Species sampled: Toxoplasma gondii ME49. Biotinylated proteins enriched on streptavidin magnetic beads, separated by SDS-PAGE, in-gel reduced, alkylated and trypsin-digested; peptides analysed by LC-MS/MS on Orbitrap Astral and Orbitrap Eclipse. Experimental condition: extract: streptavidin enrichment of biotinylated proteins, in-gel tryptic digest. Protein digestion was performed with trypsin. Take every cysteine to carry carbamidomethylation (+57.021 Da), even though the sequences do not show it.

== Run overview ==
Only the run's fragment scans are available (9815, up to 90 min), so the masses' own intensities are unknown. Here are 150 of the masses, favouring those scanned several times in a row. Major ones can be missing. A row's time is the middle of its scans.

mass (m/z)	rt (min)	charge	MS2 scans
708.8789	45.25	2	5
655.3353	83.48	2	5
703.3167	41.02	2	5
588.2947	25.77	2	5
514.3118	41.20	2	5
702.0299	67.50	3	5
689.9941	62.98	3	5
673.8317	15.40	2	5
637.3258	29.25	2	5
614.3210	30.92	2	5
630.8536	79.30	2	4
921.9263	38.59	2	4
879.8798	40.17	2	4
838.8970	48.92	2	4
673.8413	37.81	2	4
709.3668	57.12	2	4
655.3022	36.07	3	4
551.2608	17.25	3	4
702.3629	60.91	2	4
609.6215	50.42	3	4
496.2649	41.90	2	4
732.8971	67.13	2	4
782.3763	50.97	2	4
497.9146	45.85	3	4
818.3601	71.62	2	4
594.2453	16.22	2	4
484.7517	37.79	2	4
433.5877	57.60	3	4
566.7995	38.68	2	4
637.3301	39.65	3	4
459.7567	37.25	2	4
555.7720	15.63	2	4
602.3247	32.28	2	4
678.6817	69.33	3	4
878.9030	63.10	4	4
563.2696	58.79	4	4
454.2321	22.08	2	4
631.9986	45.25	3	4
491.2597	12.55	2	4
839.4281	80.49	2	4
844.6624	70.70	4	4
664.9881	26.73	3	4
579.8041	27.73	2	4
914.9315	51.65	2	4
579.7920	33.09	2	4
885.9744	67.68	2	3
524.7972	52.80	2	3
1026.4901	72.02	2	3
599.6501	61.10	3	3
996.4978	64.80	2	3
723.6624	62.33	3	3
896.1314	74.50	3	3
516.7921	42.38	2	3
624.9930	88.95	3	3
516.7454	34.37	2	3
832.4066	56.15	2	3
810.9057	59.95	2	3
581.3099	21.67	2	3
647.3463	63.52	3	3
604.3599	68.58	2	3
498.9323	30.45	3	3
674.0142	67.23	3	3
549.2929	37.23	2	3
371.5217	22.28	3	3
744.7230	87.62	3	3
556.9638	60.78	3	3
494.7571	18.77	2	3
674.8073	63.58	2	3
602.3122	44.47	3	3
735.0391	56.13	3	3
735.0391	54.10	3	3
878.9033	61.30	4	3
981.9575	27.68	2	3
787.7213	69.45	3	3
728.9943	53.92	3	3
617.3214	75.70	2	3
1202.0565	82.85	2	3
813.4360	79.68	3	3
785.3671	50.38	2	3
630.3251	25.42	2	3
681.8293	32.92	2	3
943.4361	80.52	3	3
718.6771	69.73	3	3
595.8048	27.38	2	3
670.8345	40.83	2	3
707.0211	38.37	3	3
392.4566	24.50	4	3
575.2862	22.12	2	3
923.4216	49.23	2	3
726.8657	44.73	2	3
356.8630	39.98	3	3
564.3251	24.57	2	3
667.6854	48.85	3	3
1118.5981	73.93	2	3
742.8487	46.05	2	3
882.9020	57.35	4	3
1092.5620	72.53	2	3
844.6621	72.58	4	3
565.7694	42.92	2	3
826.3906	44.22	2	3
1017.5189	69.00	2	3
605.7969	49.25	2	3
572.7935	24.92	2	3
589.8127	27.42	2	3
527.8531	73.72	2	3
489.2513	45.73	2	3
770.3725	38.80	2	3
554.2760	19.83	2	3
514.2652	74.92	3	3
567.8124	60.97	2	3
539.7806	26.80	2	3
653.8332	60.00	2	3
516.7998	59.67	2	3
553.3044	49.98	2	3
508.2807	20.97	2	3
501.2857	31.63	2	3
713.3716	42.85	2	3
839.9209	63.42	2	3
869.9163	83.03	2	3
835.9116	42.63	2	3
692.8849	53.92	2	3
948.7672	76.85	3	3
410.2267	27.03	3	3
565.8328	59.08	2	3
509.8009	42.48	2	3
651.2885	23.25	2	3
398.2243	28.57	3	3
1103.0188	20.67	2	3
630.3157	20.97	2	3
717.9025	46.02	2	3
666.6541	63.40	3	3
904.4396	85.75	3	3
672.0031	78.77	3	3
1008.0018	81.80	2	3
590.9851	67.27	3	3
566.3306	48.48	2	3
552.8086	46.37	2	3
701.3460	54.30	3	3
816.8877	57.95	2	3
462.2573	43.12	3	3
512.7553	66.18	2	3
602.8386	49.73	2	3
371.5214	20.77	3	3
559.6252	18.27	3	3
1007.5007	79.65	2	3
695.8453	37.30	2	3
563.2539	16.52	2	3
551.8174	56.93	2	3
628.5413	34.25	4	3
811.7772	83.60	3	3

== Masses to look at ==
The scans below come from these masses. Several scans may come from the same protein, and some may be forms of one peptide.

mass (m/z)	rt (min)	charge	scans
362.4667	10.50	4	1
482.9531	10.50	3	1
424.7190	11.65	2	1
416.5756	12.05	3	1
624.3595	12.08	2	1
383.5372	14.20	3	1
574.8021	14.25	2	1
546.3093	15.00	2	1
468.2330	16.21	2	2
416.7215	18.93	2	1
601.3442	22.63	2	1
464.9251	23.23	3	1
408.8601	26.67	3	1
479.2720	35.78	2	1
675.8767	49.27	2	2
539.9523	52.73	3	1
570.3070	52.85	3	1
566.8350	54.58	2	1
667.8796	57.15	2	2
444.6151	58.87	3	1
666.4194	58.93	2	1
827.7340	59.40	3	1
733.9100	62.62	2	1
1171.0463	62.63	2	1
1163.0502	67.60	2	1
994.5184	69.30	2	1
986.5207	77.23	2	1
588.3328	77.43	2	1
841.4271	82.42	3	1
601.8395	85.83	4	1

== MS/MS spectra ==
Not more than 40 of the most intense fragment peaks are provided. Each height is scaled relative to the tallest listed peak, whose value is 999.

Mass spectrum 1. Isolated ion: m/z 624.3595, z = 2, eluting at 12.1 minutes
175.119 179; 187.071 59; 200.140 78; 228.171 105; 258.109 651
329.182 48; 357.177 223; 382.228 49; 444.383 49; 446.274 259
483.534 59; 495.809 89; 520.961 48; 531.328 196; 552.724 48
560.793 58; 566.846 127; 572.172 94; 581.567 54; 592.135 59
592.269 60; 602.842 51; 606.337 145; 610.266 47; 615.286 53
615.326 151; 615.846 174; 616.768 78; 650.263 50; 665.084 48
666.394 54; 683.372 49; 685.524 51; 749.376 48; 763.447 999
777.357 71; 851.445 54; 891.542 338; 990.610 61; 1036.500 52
Peptide candidates:
1. DAAVKPTVYKR [0.99]
Identified fragments: 763.447 = y6, 258.109 = b3, 891.542 = y7, 446.274 = y7 2+, 357.177 = b4, 531.328 = y9 2+, 175.119 = y1, 615.846 = precursor-NH3 2+, 566.846 = y10 2+, 228.171 = internal VK, 495.809 = y8 2+, 990.610 = y8, 187.071 = b2, 666.394 = y5, 382.228 = y6 2+, 683.372 = b7, 329.182 = a4

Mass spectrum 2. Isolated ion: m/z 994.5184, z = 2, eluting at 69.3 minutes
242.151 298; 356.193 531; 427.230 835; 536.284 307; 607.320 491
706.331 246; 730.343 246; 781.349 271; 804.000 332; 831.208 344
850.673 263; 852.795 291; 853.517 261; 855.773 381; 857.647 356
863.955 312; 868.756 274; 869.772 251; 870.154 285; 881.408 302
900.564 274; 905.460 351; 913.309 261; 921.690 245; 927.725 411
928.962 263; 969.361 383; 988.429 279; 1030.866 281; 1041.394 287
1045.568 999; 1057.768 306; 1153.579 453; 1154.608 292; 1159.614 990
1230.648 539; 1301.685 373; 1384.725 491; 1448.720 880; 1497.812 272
Peptide candidates:
1. IQNAIM[+15.9949]AANPVLEAFGNAK [0.99]
Identified fragments: 1045.568 = y10, 1159.614 = y11, 1448.720 = y14, 427.230 = b4, 1230.648 = y12, 356.193 = b3, 1384.725 = y14-CH4SO, 607.320 = y6, 1301.685 = y13, 536.284 = y5, 242.151 = b2, 1497.812 = y15-CH4SO, 928.962 = y18-H2O 2+

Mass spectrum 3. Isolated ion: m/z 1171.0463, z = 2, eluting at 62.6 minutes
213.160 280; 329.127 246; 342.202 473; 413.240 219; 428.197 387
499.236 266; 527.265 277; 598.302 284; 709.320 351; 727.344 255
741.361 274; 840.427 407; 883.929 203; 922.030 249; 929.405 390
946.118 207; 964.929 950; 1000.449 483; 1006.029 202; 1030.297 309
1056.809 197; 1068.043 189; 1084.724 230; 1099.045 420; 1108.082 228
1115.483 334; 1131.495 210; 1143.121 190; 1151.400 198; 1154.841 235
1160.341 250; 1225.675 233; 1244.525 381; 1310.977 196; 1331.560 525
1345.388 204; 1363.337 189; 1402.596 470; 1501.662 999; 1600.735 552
Peptide candidates:
1. LVEAPCAVVASEWGYSAQM[+15.9949]EK [0.99]
Identified fragments: 1501.662 = y13, 964.929 = y17 2+, 1600.735 = y14, 1331.560 = y11, 1000.449 = y18 2+, 342.202 = b3, 1402.596 = y12, 840.427 = b8, 929.405 = y8, 428.197 = internal PCAV, 1244.525 = y10, 709.320 = y6, 1115.483 = y9, 598.302 = internal PCAVVA, 213.160 = b2, 527.265 = internal PCAVV, 741.361 = b7, 329.127 = internal APC, 413.240 = b4

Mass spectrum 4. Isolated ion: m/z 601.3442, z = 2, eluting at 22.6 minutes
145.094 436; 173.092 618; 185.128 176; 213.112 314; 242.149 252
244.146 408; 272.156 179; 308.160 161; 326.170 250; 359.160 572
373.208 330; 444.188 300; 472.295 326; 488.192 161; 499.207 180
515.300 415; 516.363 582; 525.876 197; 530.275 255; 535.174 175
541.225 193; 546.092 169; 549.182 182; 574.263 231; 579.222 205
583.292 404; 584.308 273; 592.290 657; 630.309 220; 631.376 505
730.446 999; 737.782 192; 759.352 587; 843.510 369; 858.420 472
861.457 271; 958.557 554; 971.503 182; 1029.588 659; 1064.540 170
Peptide candidates: no confident match

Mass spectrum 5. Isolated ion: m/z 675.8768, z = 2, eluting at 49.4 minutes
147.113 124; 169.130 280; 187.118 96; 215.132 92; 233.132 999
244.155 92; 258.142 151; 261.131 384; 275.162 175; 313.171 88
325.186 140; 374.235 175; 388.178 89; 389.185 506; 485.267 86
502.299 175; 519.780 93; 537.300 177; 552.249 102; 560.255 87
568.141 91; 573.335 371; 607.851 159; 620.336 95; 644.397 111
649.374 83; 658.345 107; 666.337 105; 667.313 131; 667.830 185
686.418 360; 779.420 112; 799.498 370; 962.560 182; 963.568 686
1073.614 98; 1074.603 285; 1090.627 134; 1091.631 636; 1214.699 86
Peptide candidates:
1. M[+15.9949]IQYLLAQVQK [0.99]
Identified fragments: 233.132 = a2, 389.185 = b3, 573.335 = y5, 799.498 = y7, 686.418 = y6, 962.560 = y8, 537.300 = y9-NH3 2+, 374.235 = y3, 502.299 = y4, 258.142 = y2-NH3, 325.186 = b3-CH4SO, 1090.627 = y9, 147.113 = y1, 552.249 = b4, 485.267 = y4-NH3

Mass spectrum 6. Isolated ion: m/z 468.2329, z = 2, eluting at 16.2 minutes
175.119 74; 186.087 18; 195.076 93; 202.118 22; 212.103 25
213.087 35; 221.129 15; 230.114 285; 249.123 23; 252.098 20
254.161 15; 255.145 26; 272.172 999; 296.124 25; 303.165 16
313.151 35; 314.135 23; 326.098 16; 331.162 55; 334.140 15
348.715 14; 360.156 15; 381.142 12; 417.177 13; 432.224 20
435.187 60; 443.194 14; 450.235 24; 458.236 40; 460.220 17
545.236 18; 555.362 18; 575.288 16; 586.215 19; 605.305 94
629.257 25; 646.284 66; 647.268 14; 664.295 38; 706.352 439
Peptide candidates:
1. TQTFADPR [0.99]
Identified fragments: 272.172 = y2, 706.352 = y6, 230.114 = b2, 605.305 = y5, 175.119 = y1, 646.284 = b6-H2O, 435.187 = internal TFAD, 331.162 = b3, 458.236 = y4, 664.295 = b6, 313.151 = b3-H2O, 213.087 = b2-NH3, 255.145 = y2-NH3, 212.103 = b2-H2O, 314.135 = b3-NH3, 249.123 = internal TF, 202.118 = a2, 460.220 = b4-H2O, 303.165 = a3, 254.161 = y2-H2O, 334.140 = internal FAD, 221.129 = internal TF-CO, 647.268 = b6-NH3

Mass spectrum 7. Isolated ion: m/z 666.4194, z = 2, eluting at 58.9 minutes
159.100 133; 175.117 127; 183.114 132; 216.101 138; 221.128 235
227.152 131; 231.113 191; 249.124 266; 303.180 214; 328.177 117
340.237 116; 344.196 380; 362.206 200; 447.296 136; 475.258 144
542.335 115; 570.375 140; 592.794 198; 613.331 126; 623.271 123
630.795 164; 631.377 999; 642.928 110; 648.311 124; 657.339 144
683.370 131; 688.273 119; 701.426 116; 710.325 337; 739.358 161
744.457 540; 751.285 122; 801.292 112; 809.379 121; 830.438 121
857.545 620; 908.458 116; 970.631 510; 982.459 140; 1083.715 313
Peptide candidates:
1. FTLLLLPTGTKK [0.90]
Identified fragments: 631.377 = y6, 857.545 = y8, 744.457 = y7, 970.631 = y9, 344.196 = b3-H2O, 1083.715 = y10, 249.124 = b2, 221.128 = a2, 362.206 = b3, 231.113 = b2-H2O

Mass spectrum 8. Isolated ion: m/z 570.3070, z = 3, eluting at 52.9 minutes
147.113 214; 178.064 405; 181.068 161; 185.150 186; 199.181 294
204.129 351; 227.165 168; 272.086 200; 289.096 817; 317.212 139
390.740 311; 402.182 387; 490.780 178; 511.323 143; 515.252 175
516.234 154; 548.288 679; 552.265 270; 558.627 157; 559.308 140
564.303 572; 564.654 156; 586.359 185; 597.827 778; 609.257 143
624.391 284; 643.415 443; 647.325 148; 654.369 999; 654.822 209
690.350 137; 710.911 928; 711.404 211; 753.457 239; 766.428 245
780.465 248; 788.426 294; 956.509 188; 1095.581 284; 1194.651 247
Peptide candidates:
1. CQIIVDEAHGLGVLGK [0.99]
Identified fragments: 654.369 = y13 2+, 710.911 = y14 2+, 289.096 = b2, 597.827 = y12 2+, 548.288 = y11 2+, 564.303 = precursor-H2O 3+, 643.415 = y7, 402.182 = b3, 390.740 = y8 2+, 1095.581 = y11, 780.465 = y8, 1194.651 = y12, 766.428 = y15-NH3 2+, 147.113 = y1, 490.780 = y10 2+

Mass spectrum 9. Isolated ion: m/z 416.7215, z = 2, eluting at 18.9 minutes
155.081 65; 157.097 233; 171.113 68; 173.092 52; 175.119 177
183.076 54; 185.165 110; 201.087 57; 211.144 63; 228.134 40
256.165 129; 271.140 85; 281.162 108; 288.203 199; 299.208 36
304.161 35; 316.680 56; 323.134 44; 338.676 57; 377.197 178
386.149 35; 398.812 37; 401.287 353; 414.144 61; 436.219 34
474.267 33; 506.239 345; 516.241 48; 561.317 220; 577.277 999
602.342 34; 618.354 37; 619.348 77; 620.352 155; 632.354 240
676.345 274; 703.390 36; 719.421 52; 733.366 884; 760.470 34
Peptide candidates:
1. VGVAEAMR [0.95]
Identified fragments: 577.277 = y5, 733.366 = y7, 506.239 = y4, 676.345 = y6, 157.097 = b2, 377.197 = y3, 175.119 = y1, 256.165 = b3, 171.113 = internal VA, 338.676 = y6 2+, 201.087 = internal AE, 183.076 = internal AE-H2O, 173.092 = internal AE-CO, 228.134 = internal GVA

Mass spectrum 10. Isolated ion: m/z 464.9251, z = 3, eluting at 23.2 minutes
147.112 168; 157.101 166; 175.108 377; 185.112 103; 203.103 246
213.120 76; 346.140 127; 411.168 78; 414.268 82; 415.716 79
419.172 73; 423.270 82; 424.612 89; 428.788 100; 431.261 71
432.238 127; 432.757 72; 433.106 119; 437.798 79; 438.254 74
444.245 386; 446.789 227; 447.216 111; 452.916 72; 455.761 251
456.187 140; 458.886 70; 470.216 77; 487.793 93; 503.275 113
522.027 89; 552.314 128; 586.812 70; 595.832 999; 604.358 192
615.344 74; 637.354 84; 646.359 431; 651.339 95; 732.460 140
Peptide candidates:
1. TTSEELKTATALK [0.99]
Identified fragments: 595.832 = y11 2+, 646.359 = y12 2+, 175.108 = a2, 203.103 = b2, 604.358 = y6, 147.112 = y1, 732.460 = y7, 552.314 = y10 2+, 487.793 = y9 2+, 637.354 = y12-H2O 2+, 414.268 = y4-H2O, 423.270 = y8 2+, 419.172 = b4

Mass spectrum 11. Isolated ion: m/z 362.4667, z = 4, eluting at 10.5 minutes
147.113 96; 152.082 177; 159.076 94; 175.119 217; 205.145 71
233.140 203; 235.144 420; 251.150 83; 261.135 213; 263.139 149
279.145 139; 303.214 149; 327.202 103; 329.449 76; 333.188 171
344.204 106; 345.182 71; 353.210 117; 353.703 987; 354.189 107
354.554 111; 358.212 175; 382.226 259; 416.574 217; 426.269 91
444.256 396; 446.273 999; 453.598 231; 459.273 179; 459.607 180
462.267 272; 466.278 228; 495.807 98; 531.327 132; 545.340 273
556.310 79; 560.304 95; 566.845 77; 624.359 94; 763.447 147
Relative to scan 1, this peptide measures about 199.13 Da heavier. Shared peaks include that scan's y1, y6, y6 2+, y7 2+, y8 2+, y9 2+ and y10 2+. Shifted by that mass: that scan's b4 to 556.310 (b6 here).
Peptide candidates:
1. AKDAAVKPTVYKR [0.99]
Identified fragments: 446.273 = y7 2+, 382.226 = y6 2+, 466.278 = y3, 416.574 = y11 3+, 175.119 = y1, 459.607 = y12 3+ M+1, 459.273 = y12 3+, 358.212 = precursor-NH3 4+, 303.214 = y2, 763.447 = y6, 531.327 = y9 2+, 354.554 = y9 3+, 327.202 = internal KPT, 495.807 = y8 2+, 624.359 = y11 2+, 426.269 = internal VKPT, 556.310 = b6, 566.845 = y10 2+

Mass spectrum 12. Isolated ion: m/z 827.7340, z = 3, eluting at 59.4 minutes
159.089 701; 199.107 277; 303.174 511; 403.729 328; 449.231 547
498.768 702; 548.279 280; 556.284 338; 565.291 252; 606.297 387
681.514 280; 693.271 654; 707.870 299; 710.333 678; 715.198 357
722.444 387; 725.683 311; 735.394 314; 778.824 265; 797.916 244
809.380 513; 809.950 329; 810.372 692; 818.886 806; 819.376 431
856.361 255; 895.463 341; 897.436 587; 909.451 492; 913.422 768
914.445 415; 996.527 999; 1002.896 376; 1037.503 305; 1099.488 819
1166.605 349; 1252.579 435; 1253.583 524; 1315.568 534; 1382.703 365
Peptide candidates:
1. RLVEAPCAVVASEWGYSAQMEK [0.90]
Identified fragments: 996.527 = b9, 1099.488 = y9, 913.422 = y8, 498.768 = b9 2+, 159.089 = W immonium, 449.231 = b8 2+, 1315.568 = y11, 819.376 = y15-H2O 2+, 606.297 = y5, 1382.703 = b13

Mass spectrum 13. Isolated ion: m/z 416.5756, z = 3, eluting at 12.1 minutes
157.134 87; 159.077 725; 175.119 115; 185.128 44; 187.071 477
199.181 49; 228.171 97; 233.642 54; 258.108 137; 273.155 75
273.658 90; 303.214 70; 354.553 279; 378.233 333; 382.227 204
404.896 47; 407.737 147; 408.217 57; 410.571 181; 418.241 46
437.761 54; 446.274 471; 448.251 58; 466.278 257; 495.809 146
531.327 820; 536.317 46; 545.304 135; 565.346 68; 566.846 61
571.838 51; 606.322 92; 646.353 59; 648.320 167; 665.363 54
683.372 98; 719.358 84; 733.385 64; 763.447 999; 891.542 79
The same neutral mass as scan 1, in a different charge state and at about the same time. The peaks in common include that scan's y1, y6, y6 2+, y7, y7 2+, y8 2+, y9 2+ and y10 2+.
Peptide candidates:
1. DAAVKPTVYKR [0.99]
Identified fragments: 763.447 = y6, 531.327 = y9 2+, 159.077 = a2, 187.071 = b2, 446.274 = y7 2+, 378.233 = y10 3+, 354.553 = y9 3+, 466.278 = y3, 382.227 = y6 2+, 410.571 = precursor-H2O 3+, 495.809 = y8 2+, 258.108 = b3, 175.119 = y1, 683.372 = b7, 228.171 = internal VK, 891.542 = y7, 303.214 = y2, 565.346 = y4, 566.846 = y10 2+, 233.642 = y3 2+, 665.363 = b7-H2O, 437.761 = y7-NH3 2+

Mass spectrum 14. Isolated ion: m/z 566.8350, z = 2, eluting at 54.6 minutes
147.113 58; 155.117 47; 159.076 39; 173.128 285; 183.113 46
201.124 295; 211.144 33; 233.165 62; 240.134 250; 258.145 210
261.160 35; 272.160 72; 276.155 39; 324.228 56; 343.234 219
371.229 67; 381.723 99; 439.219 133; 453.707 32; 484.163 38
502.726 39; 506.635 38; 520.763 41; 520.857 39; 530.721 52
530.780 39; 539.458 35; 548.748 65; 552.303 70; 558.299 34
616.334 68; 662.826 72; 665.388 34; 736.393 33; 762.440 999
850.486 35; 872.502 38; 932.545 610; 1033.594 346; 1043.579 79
Peptide candidates:
1. VTGLPLLYEK [0.99]
Identified fragments: 762.440 = y6, 932.545 = y8, 1033.594 = y9, 201.124 = b2, 173.128 = a2, 240.134 = b3-H2O, 343.234 = a4, 258.145 = b3, 439.219 = y3, 381.723 = y6 2+, 272.160 = internal TGL, 552.303 = y4, 616.334 = internal PLLYE, 371.229 = b4, 147.113 = y1, 324.228 = internal LPL, 183.113 = b2-H2O, 159.076 = internal TG, 276.155 = y2, 665.388 = y5, 211.144 = internal LP

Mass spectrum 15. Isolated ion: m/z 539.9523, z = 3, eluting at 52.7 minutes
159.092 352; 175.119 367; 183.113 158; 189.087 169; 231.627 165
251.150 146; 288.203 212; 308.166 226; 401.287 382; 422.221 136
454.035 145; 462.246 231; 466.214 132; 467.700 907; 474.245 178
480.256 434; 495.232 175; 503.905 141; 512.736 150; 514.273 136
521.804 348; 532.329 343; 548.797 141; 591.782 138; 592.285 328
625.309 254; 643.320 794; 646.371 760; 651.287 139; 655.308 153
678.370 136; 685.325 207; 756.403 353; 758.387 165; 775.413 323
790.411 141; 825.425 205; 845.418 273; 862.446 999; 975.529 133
Peptide candidates:
1. HLQTYLSENMLLR [0.99]
Identified fragments: 862.446 = y7, 643.320 = b5, 646.371 = y5, 480.256 = b4, 401.287 = y3, 175.119 = y1, 756.403 = b6, 532.329 = y4, 775.413 = y6, 845.418 = y7-NH3, 625.309 = b5-H2O, 462.246 = b4-H2O, 288.203 = y2, 825.425 = b7-H2O, 758.387 = y6-NH3, 231.627 = b4-H2O 2+, 251.150 = b2, 422.221 = b7 2+, 975.529 = y8

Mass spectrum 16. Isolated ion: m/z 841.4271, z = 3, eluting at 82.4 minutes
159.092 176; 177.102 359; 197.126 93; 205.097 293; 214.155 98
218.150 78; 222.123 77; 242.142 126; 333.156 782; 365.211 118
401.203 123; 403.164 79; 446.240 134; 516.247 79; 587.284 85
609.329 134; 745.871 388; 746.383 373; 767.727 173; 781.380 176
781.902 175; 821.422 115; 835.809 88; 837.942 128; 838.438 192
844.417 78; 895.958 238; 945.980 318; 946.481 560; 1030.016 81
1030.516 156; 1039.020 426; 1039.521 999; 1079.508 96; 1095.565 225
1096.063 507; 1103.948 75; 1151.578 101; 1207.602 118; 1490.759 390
Peptide candidates:
1. GFQIWTDLAPSVKEEPDLMFAK [0.90]
Identified fragments: 1039.521 = y18 2+ M+1, 333.156 = b3, 946.481 = y17 2+ M+1, 1096.063 = y19 2+ M+1, 1039.020 = y18 2+, 1490.759 = y13, 177.102 = a2, 945.980 = y17 2+, 205.097 = b2, 1095.565 = y19 2+, 838.438 = y15 2+ M+1, 159.092 = W immonium, 1030.516 = y18-NH3 2+, 446.240 = b4, 837.942 = y15 2+, 401.203 = internal TDLA, 1207.602 = y10, 821.422 = y7, 1079.508 = y9, 1030.016 = y18-H2O 2+, 516.247 = internal IWTD, 403.164 = internal WTD, 218.150 = y2

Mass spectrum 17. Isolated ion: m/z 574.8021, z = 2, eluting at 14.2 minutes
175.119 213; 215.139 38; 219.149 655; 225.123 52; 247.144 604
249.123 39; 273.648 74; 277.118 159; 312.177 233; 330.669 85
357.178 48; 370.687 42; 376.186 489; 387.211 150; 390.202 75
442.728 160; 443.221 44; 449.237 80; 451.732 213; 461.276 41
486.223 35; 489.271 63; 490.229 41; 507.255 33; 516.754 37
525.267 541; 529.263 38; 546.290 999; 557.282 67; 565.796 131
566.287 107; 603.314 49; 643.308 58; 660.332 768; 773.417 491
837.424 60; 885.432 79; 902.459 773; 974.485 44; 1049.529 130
Peptide candidates:
1. VFEINPHHR [0.99]
Identified fragments: 546.290 = y4, 902.459 = y7, 660.332 = y5, 219.149 = a2, 247.144 = b2, 525.267 = y8 2+, 773.417 = y6, 376.186 = b3, 312.177 = y2, 175.119 = y1, 451.732 = y7 2+, 442.728 = y7-H2O 2+, 277.118 = internal FE, 387.211 = y6 2+, 565.796 = precursor-H2O 2+, 1049.529 = y8, 566.287 = precursor-NH3 2+, 330.669 = y5 2+, 449.237 = y3, 885.432 = y7-NH3, 390.202 = internal FEI, 273.648 = y4 2+, 489.271 = b4, 837.424 = b7, 643.308 = y5-NH3, 603.314 = b5, 357.178 = internal EIN, 443.221 = y7-NH3 2+, 974.485 = b8, 461.276 = a4, 249.123 = internal FE-CO, 529.263 = y4-NH3, 516.754 = y8-NH3 2+, 486.223 = internal NPHH

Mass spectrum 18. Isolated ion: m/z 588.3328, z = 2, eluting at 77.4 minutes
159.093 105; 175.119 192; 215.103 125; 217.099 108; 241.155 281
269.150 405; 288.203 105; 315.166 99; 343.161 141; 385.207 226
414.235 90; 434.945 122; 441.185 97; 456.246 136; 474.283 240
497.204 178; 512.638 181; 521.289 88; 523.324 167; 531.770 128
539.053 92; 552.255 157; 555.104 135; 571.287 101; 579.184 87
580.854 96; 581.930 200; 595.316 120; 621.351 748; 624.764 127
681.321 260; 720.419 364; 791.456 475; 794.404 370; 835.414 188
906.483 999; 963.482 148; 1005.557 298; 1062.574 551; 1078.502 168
Peptide candidates:
1. LGVDAVFWLR [0.99]
Identified fragments: 906.483 = y7, 621.351 = y4, 1062.574 = y9, 791.456 = y6, 720.419 = y5, 1005.557 = y8, 474.283 = y3, 385.207 = b4, 175.119 = y1, 343.161 = internal GVDA, 456.246 = b5, 215.103 = internal VD, 159.093 = W immonium, 288.203 = y2

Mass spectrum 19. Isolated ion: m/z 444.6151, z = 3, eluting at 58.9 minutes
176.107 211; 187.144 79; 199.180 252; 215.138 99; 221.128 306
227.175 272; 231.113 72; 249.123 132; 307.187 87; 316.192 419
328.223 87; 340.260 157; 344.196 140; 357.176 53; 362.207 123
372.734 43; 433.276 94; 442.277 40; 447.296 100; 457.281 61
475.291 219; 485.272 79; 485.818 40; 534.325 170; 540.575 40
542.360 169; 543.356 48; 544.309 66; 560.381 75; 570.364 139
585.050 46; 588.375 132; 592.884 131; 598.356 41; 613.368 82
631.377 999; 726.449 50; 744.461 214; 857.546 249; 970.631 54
Same neutral mass as scan 7, at another charge and at about the same time. Recurring here: that scan's b2, b3, y6, y7, y8 and y9.
Peptide candidates:
1. FTLLLLPTGTKK [0.99]
Identified fragments: 631.377 = y6, 316.192 = y6 2+, 221.128 = a2, 227.175 = internal LL, 199.180 = internal LL-CO, 857.546 = y8, 475.291 = b4, 744.461 = y7, 534.325 = y5, 542.360 = y10 2+, 340.260 = internal LLL, 344.196 = b3-H2O, 570.364 = b5-H2O, 249.123 = b2, 588.375 = b5, 592.884 = y11 2+, 362.207 = b3, 447.296 = a4, 215.138 = internal TL, 433.276 = y4, 307.187 = y6-H2O 2+, 328.223 = internal TLL, 613.368 = y6-H2O, 187.144 = internal TL-CO, 485.272 = internal PTGTK, 560.381 = a5, 231.113 = b2-H2O, 457.281 = b4-H2O, 970.631 = y9, 357.176 = internal PTGT, 726.449 = y7-H2O, 372.734 = y7 2+, 485.818 = y9 2+

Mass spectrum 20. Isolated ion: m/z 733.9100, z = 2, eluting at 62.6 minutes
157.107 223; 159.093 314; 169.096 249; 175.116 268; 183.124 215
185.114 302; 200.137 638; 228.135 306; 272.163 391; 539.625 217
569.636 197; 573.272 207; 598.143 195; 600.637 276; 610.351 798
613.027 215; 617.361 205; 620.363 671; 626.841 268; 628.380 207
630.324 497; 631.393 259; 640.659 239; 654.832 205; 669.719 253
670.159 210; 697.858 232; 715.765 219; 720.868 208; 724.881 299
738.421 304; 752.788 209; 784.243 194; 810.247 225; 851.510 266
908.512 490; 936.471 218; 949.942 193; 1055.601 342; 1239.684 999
Peptide candidates:
1. NLPSFGLQPLQPR [0.90]
Identified fragments: 1239.684 = y11, 200.137 = a2, 630.324 = internal PSFGLQ, 1055.601 = y9, 228.135 = b2, 738.421 = y6, 175.116 = y1, 851.510 = y7, 157.107 = y1-H2O

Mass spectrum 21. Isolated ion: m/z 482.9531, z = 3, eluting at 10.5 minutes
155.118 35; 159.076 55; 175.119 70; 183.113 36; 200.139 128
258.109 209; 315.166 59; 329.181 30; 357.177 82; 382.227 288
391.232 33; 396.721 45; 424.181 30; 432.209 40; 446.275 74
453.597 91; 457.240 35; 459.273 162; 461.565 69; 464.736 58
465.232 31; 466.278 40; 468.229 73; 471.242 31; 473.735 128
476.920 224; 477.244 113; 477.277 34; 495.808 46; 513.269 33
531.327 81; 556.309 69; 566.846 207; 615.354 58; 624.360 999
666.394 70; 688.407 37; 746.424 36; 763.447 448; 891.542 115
Same neutral mass as scan 11, in a different charge state and at about the same time. The peaks in common include that scan's y6, y6 2+, y7 2+, y8 2+, y9 2+, y10 2+, y11 2+ and y12 3+.
Peptide candidates:
1. AKDAAVKPTVYKR [0.99]
Identified fragments: 624.360 = y11 2+, 763.447 = y6, 382.227 = y6 2+, 258.109 = internal DAA, 566.846 = y10 2+, 459.273 = y12 3+, 200.139 = b2, 891.542 = y7, 357.177 = internal DAAV, 531.327 = y9 2+, 446.275 = y7 2+, 175.119 = y1, 666.394 = y5, 556.309 = b6, 315.166 = b3, 615.354 = y11-H2O 2+, 495.808 = y8 2+, 466.278 = y3, 688.407 = y12 2+, 183.113 = b2-NH3, 746.424 = y6-NH3, 457.240 = b5, 477.277 = precursor-NH3 3+, 391.232 = b8 2+

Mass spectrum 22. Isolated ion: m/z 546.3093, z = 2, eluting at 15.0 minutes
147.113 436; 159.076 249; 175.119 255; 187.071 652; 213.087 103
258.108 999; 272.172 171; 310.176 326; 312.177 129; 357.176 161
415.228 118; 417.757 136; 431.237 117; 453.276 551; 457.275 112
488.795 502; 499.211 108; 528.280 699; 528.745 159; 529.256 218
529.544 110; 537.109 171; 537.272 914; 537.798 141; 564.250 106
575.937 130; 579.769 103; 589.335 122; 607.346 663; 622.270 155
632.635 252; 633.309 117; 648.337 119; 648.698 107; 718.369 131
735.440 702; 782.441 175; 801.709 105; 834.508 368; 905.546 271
Relative to scan 1, the neutral mass is about 156.10 Da lighter. The peaks in common include that scan's b2, b3 and b4. Moved by the same mass, divided by the ion's charge: scan 1's y6 to 607.346 (y5 here), y7 to 735.440 (y6 here), y8 to 834.508 (y7 here), y8 2+ to 417.757 (y7 2+ here), y9 2+ to 453.276 (y8 2+ here).
Peptide candidates:
1. DAAVKPTVYK [0.99]
Identified fragments: 258.108 = b3, 735.440 = y6, 607.346 = y5, 187.071 = b2, 453.276 = y8 2+, 488.795 = y9 2+, 147.113 = y1, 834.508 = y7, 310.176 = y2, 905.546 = y8, 159.076 = a2, 782.441 = b8, 357.176 = b4, 537.798 = precursor-NH3 2+, 417.757 = y7 2+, 589.335 = y5-H2O

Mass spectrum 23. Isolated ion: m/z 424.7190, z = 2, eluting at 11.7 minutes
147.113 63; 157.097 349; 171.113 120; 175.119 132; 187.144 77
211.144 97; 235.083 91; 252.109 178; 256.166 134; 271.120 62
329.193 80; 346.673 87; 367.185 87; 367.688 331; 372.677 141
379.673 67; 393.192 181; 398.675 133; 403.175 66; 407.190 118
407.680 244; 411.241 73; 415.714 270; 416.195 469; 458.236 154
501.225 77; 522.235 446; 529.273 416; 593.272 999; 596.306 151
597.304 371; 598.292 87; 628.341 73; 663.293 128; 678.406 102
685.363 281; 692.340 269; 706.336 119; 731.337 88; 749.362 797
Compared with scan 9, the neutral mass is about 16.00 Da heavier. Shared peaks include that scan's b2, b3 and y1. Moved by the same mass, divided by the ion's charge: scan 9's y3 to 393.192, y4 to 522.235, y5 to 593.272, y6 to 692.340, y6 2+ to 346.673.
Peptide candidates:
1. VGVAEAM[+15.9949]R [0.99]
Identified fragments: 593.272 = y5, 749.362 = y7, 522.235 = y4, 529.273 = y5-CH4SO, 157.097 = b2, 685.363 = y7-CH4SO, 415.714 = precursor-H2O 2+, 692.340 = y6, 393.192 = y3, 458.236 = y4-CH4SO, 256.166 = b3, 175.119 = y1, 171.113 = internal VA, 346.673 = y6 2+, 329.193 = y3-CH4SO, 628.341 = y6-CH4SO

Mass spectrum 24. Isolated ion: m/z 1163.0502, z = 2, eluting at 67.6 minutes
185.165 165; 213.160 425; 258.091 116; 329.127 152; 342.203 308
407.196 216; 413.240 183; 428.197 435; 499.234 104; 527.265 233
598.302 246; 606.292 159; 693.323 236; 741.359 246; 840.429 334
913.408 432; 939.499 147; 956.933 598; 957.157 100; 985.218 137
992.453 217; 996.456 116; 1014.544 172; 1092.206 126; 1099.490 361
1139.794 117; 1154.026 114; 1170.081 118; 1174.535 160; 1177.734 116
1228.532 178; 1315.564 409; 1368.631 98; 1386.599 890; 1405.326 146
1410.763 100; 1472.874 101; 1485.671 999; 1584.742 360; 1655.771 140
Relative to scan 3, this peptide measures about 15.99 Da lighter. Shared peaks include that scan's b2, b3, b4, b7 and b8. Shifted by that mass: scan 3's y6 to 693.323, y8 to 913.408, y9 to 1099.490, y10 to 1228.532, y11 to 1315.564.
Peptide candidates:
1. LVEAPCAVVASEWGYSAQMEK [0.99]
Identified fragments: 1485.671 = y13, 1386.599 = y12, 956.933 = y17 2+, 428.197 = internal PCAV, 913.408 = y8, 213.160 = b2, 1315.564 = y11, 1099.490 = y9, 1584.742 = y14, 840.429 = b8, 342.203 = b3, 598.302 = internal PCAVVA, 741.359 = b7, 693.323 = y6, 527.265 = internal PCAVV, 992.453 = y18 2+, 407.196 = y3, 413.240 = b4, 1228.532 = y10, 185.165 = a2, 606.292 = y5, 329.127 = internal APC, 939.499 = b9, 1655.771 = y15, 258.091 = internal PC

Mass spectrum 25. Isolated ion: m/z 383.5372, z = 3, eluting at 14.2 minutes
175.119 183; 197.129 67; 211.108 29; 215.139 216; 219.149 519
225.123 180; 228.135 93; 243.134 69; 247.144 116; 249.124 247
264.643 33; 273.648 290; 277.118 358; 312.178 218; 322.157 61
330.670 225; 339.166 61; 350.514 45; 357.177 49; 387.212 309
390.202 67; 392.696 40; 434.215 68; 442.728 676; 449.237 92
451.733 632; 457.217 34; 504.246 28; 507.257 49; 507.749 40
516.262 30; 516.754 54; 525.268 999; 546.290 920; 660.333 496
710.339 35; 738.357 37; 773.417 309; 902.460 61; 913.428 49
Same neutral mass as scan 17, at another charge and at about the same time. Shared peaks include scan 17's y4 2+, y5, y5 2+, y6, y6 2+, y7, y7 2+ and y8 2+.
Peptide candidates:
1. VFEINPHHR [0.99]
Identified fragments: 525.268 = y8 2+, 546.290 = y4, 442.728 = y7-H2O 2+, 451.733 = y7 2+, 219.149 = a2, 660.333 = y5, 277.118 = internal FE, 387.212 = y6 2+, 773.417 = y6, 273.648 = y4 2+, 249.124 = internal FE-CO, 330.670 = y5 2+, 312.178 = y2, 215.139 = internal EI-CO, 175.119 = y1, 225.123 = y3 2+, 247.144 = b2, 228.135 = internal IN, 449.237 = y3, 243.134 = internal EI, 390.202 = internal FEI, 902.460 = y7, 339.166 = internal EIN-H2O, 322.157 = y5-NH3 2+, 516.754 = y8-NH3 2+, 357.177 = internal EIN, 350.514 = y8 3+, 516.262 = y8-H2O 2+, 504.246 = internal FEIN

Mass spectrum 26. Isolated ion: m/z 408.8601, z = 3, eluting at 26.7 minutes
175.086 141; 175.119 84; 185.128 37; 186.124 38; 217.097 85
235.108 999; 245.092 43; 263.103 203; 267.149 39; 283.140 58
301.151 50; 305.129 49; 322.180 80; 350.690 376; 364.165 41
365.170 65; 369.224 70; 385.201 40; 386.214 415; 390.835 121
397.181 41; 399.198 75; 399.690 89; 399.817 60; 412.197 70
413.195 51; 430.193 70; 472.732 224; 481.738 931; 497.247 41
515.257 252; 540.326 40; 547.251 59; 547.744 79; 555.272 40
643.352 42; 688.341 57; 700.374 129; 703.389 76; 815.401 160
Peptide candidates: unidentified

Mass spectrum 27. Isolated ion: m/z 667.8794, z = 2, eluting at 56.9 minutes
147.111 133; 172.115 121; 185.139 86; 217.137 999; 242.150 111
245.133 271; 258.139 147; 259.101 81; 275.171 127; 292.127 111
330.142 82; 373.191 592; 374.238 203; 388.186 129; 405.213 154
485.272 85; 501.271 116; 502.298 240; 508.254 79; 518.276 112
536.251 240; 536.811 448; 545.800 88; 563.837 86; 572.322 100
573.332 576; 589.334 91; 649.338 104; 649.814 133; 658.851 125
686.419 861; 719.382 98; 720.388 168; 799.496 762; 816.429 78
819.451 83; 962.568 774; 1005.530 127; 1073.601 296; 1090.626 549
Against scan 5, the neutral mass is about 15.99 Da lighter. Recurring here: that scan's y1, y3, y4, y5, y6, y7, y8 and y9. Moved by the same mass: that scan's b3 to 373.191, b4 to 536.251.
Peptide candidates:
1. MIQYLLAQVQK [0.99]
Identified fragments: 217.137 = a2, 686.419 = y6, 962.568 = y8, 799.496 = y7, 373.191 = b3, 573.332 = y5, 1090.626 = y9, 1073.601 = y9-NH3, 245.133 = b2, 502.298 = y4, 536.251 = b4, 374.238 = y3, 405.213 = internal IQY, 147.111 = y1, 275.171 = y2, 242.150 = internal IQ, 292.127 = internal QY, 649.338 = b5, 485.272 = y4-NH3, 816.429 = b7-NH3

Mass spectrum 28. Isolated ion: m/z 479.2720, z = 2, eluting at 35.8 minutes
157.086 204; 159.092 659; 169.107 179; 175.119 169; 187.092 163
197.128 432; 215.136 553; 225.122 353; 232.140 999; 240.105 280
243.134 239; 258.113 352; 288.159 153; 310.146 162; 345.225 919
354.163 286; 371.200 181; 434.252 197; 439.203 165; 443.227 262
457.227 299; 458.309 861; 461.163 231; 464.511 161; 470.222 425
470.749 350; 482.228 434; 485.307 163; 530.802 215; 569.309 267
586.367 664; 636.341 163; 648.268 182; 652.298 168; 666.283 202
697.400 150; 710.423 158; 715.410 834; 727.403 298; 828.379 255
Peptide candidates:
1. ELEQIIGR [0.99]
Identified fragments: 232.140 = y2, 345.225 = y3, 458.309 = y4, 715.410 = y6, 586.367 = y5, 215.136 = a2, 482.228 = b4-H2O, 225.122 = b2-H2O, 354.163 = b3-H2O, 243.134 = b2, 175.119 = y1, 697.400 = y6-H2O

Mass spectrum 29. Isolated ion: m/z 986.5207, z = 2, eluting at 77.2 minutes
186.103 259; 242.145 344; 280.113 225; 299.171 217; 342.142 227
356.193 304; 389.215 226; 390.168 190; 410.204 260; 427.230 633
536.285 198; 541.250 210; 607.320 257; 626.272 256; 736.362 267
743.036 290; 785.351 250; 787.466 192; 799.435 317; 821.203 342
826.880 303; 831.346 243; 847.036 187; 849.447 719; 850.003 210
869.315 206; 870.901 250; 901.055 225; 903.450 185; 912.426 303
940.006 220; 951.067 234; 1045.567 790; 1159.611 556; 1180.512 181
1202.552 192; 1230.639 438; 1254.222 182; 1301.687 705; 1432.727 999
Relative to scan 2, the neutral mass is about 16.00 Da lighter. Recurring here: that scan's b3, b4, y5, y6, y10, y11, y12 and y13. Moved by the same mass: scan 2's y14 to 1432.727.
Peptide candidates:
1. IQNAIMAANPVLEAFGNAK [0.99]
Identified fragments: 1432.727 = y14, 1045.567 = y10, 849.447 = y8, 1301.687 = y13, 427.230 = b4, 1159.611 = y11, 1230.639 = y12, 356.193 = b3, 736.362 = y7, 410.204 = b4-NH3, 607.320 = y6, 389.215 = y4, 299.171 = internal NAI, 536.285 = y5

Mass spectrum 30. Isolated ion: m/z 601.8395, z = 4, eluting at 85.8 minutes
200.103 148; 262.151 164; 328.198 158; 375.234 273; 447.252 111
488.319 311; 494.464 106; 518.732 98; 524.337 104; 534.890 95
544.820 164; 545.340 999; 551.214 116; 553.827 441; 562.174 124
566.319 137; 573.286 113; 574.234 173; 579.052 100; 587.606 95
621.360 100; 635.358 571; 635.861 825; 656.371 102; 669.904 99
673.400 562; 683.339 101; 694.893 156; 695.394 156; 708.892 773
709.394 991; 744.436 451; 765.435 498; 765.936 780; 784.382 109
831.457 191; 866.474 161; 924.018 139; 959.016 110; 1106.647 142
Peptide candidates:
1. IVGHRLPFSVYFLMAQGILSR [0.99]
Identified fragments: 545.340 = y5, 709.394 = b12 2+ M+1, 635.861 = b11 2+ M+1, 765.936 = b13 2+ M+1, 708.892 = b12 2+, 635.358 = b11 2+, 673.400 = y6, 765.435 = b13 2+, 744.436 = y7, 553.827 = b10 2+, 488.319 = y4, 375.234 = y3, 544.820 = b10-H2O 2+, 262.151 = y2, 866.474 = b15 2+, 328.198 = y6-H2O 2+, 200.103 = internal AQ, 1106.647 = b10, 959.016 = b17 2+, 656.371 = y6-NH3

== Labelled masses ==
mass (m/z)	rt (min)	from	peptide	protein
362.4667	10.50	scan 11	AKDAAVKPTVYKR	Proliferation-associated protein 2G4, putative (S8GGC0)
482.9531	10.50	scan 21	AKDAAVKPTVYKR	Proliferation-associated protein 2G4, putative (S8GGC0)
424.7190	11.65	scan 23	VGVAEAM[+15.9949]R	Proliferation-associated protein 2G4, putative (S8GGC0)
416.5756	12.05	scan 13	DAAVKPTVYKR	Proliferation-associated protein 2G4, putative (S8GGC0)
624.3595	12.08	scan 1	DAAVKPTVYKR	Proliferation-associated protein 2G4, putative (S8GGC0)
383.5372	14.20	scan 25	VFEINPHHR	Heat shock protein 90, putative (A0A125YHZ8)
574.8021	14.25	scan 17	VFEINPHHR	Heat shock protein 90, putative (A0A125YHZ8)
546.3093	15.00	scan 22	DAAVKPTVYK	Proliferation-associated protein 2G4, putative (S8GGC0)
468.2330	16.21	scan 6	TQTFADPR	Heat shock protein 90, putative (A0A125YHZ8)
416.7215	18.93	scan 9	VGVAEAMR	Proliferation-associated protein 2G4, putative (S8GGC0)
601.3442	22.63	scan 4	unknown	-
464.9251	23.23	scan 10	TTSEELKTATALK	Myosin-A (O00934)
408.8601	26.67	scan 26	unknown	-
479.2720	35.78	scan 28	ELEQIIGR	serine C-palmitoyltransferase (A0A125YGM8)
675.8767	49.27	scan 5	M[+15.9949]IQYLLAQVQK	Heat shock protein 90, putative (A0A125YHZ8)
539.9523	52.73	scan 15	HLQTYLSENMLLR	Exonuclease 1 (S8G5D9)
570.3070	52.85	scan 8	CQIIVDEAHGLGVLGK	serine C-palmitoyltransferase (A0A125YGM8)
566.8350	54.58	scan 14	VTGLPLLYEK	Proliferation-associated protein 2G4, putative (S8GGC0)
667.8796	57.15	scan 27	MIQYLLAQVQK	Heat shock protein 90, putative (A0A125YHZ8)
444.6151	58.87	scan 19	FTLLLLPTGTKK	Proliferation-associated protein 2G4, putative (S8GGC0)
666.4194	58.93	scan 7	FTLLLLPTGTKK	Proliferation-associated protein 2G4, putative (S8GGC0)
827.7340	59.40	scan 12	RLVEAPCAVVASEWGYSAQMEK	Heat shock protein 90, putative (A0A125YHZ8)
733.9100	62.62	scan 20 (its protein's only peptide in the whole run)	NLPSFGLQPLQPR	PHD-finger domain-containing protein (S8EZZ6) (rests on one peptide)
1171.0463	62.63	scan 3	LVEAPCAVVASEWGYSAQM[+15.9949]EK	Heat shock protein 90, putative (A0A125YHZ8)
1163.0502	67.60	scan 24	LVEAPCAVVASEWGYSAQMEK	Heat shock protein 90, putative (A0A125YHZ8)
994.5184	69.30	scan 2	IQNAIM[+15.9949]AANPVLEAFGNAK	Myosin-A (O00934)
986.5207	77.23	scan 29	IQNAIMAANPVLEAFGNAK	Myosin-A (O00934)
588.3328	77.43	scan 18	LGVDAVFWLR	Exonuclease 1 (S8G5D9)
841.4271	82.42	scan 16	GFQIWTDLAPSVKEEPDLMFAK	Myosin-A (O00934)
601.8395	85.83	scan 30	IVGHRLPFSVYFLMAQGILSR	Exonuclease 1 (S8G5D9)

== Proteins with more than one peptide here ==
- Scans 1, 7, 9, 11, 13, 14, 19, 21, 22 and 23: 6 peptides of Proliferation-associated protein 2G4, putative (TGME49_279390, S8GGC0). These scans cover residues 316-328, 370-377 and 400-421 of its 462 residues.
- Scans 2, 10, 16 and 29: 3 peptides of Myosin-A (O00934). These scans cover residues 5-17, 35-56 and 222-240 of its 831 residues.
- Scans 3, 5, 6, 12, 17, 24, 25 and 27: 5 peptides of Heat shock protein 90, putative (TGME49_244560, A0A125YHZ8). These scans cover residues 686-707, 711-718 and 728-747 of its 847 residues.
- Scans 8 and 28: 2 peptides of serine C-palmitoyltransferase (TGME49_290970, A0A125YGM8). These scans cover residues 248-255 and 361-376 of its 577 residues.
- Scans 15, 18 and 30: 3 peptides of Exonuclease 1 (TGME49_212250, S8G5D9). These scans cover residues 5-17, 29-38 and 318-338 of its 767 residues.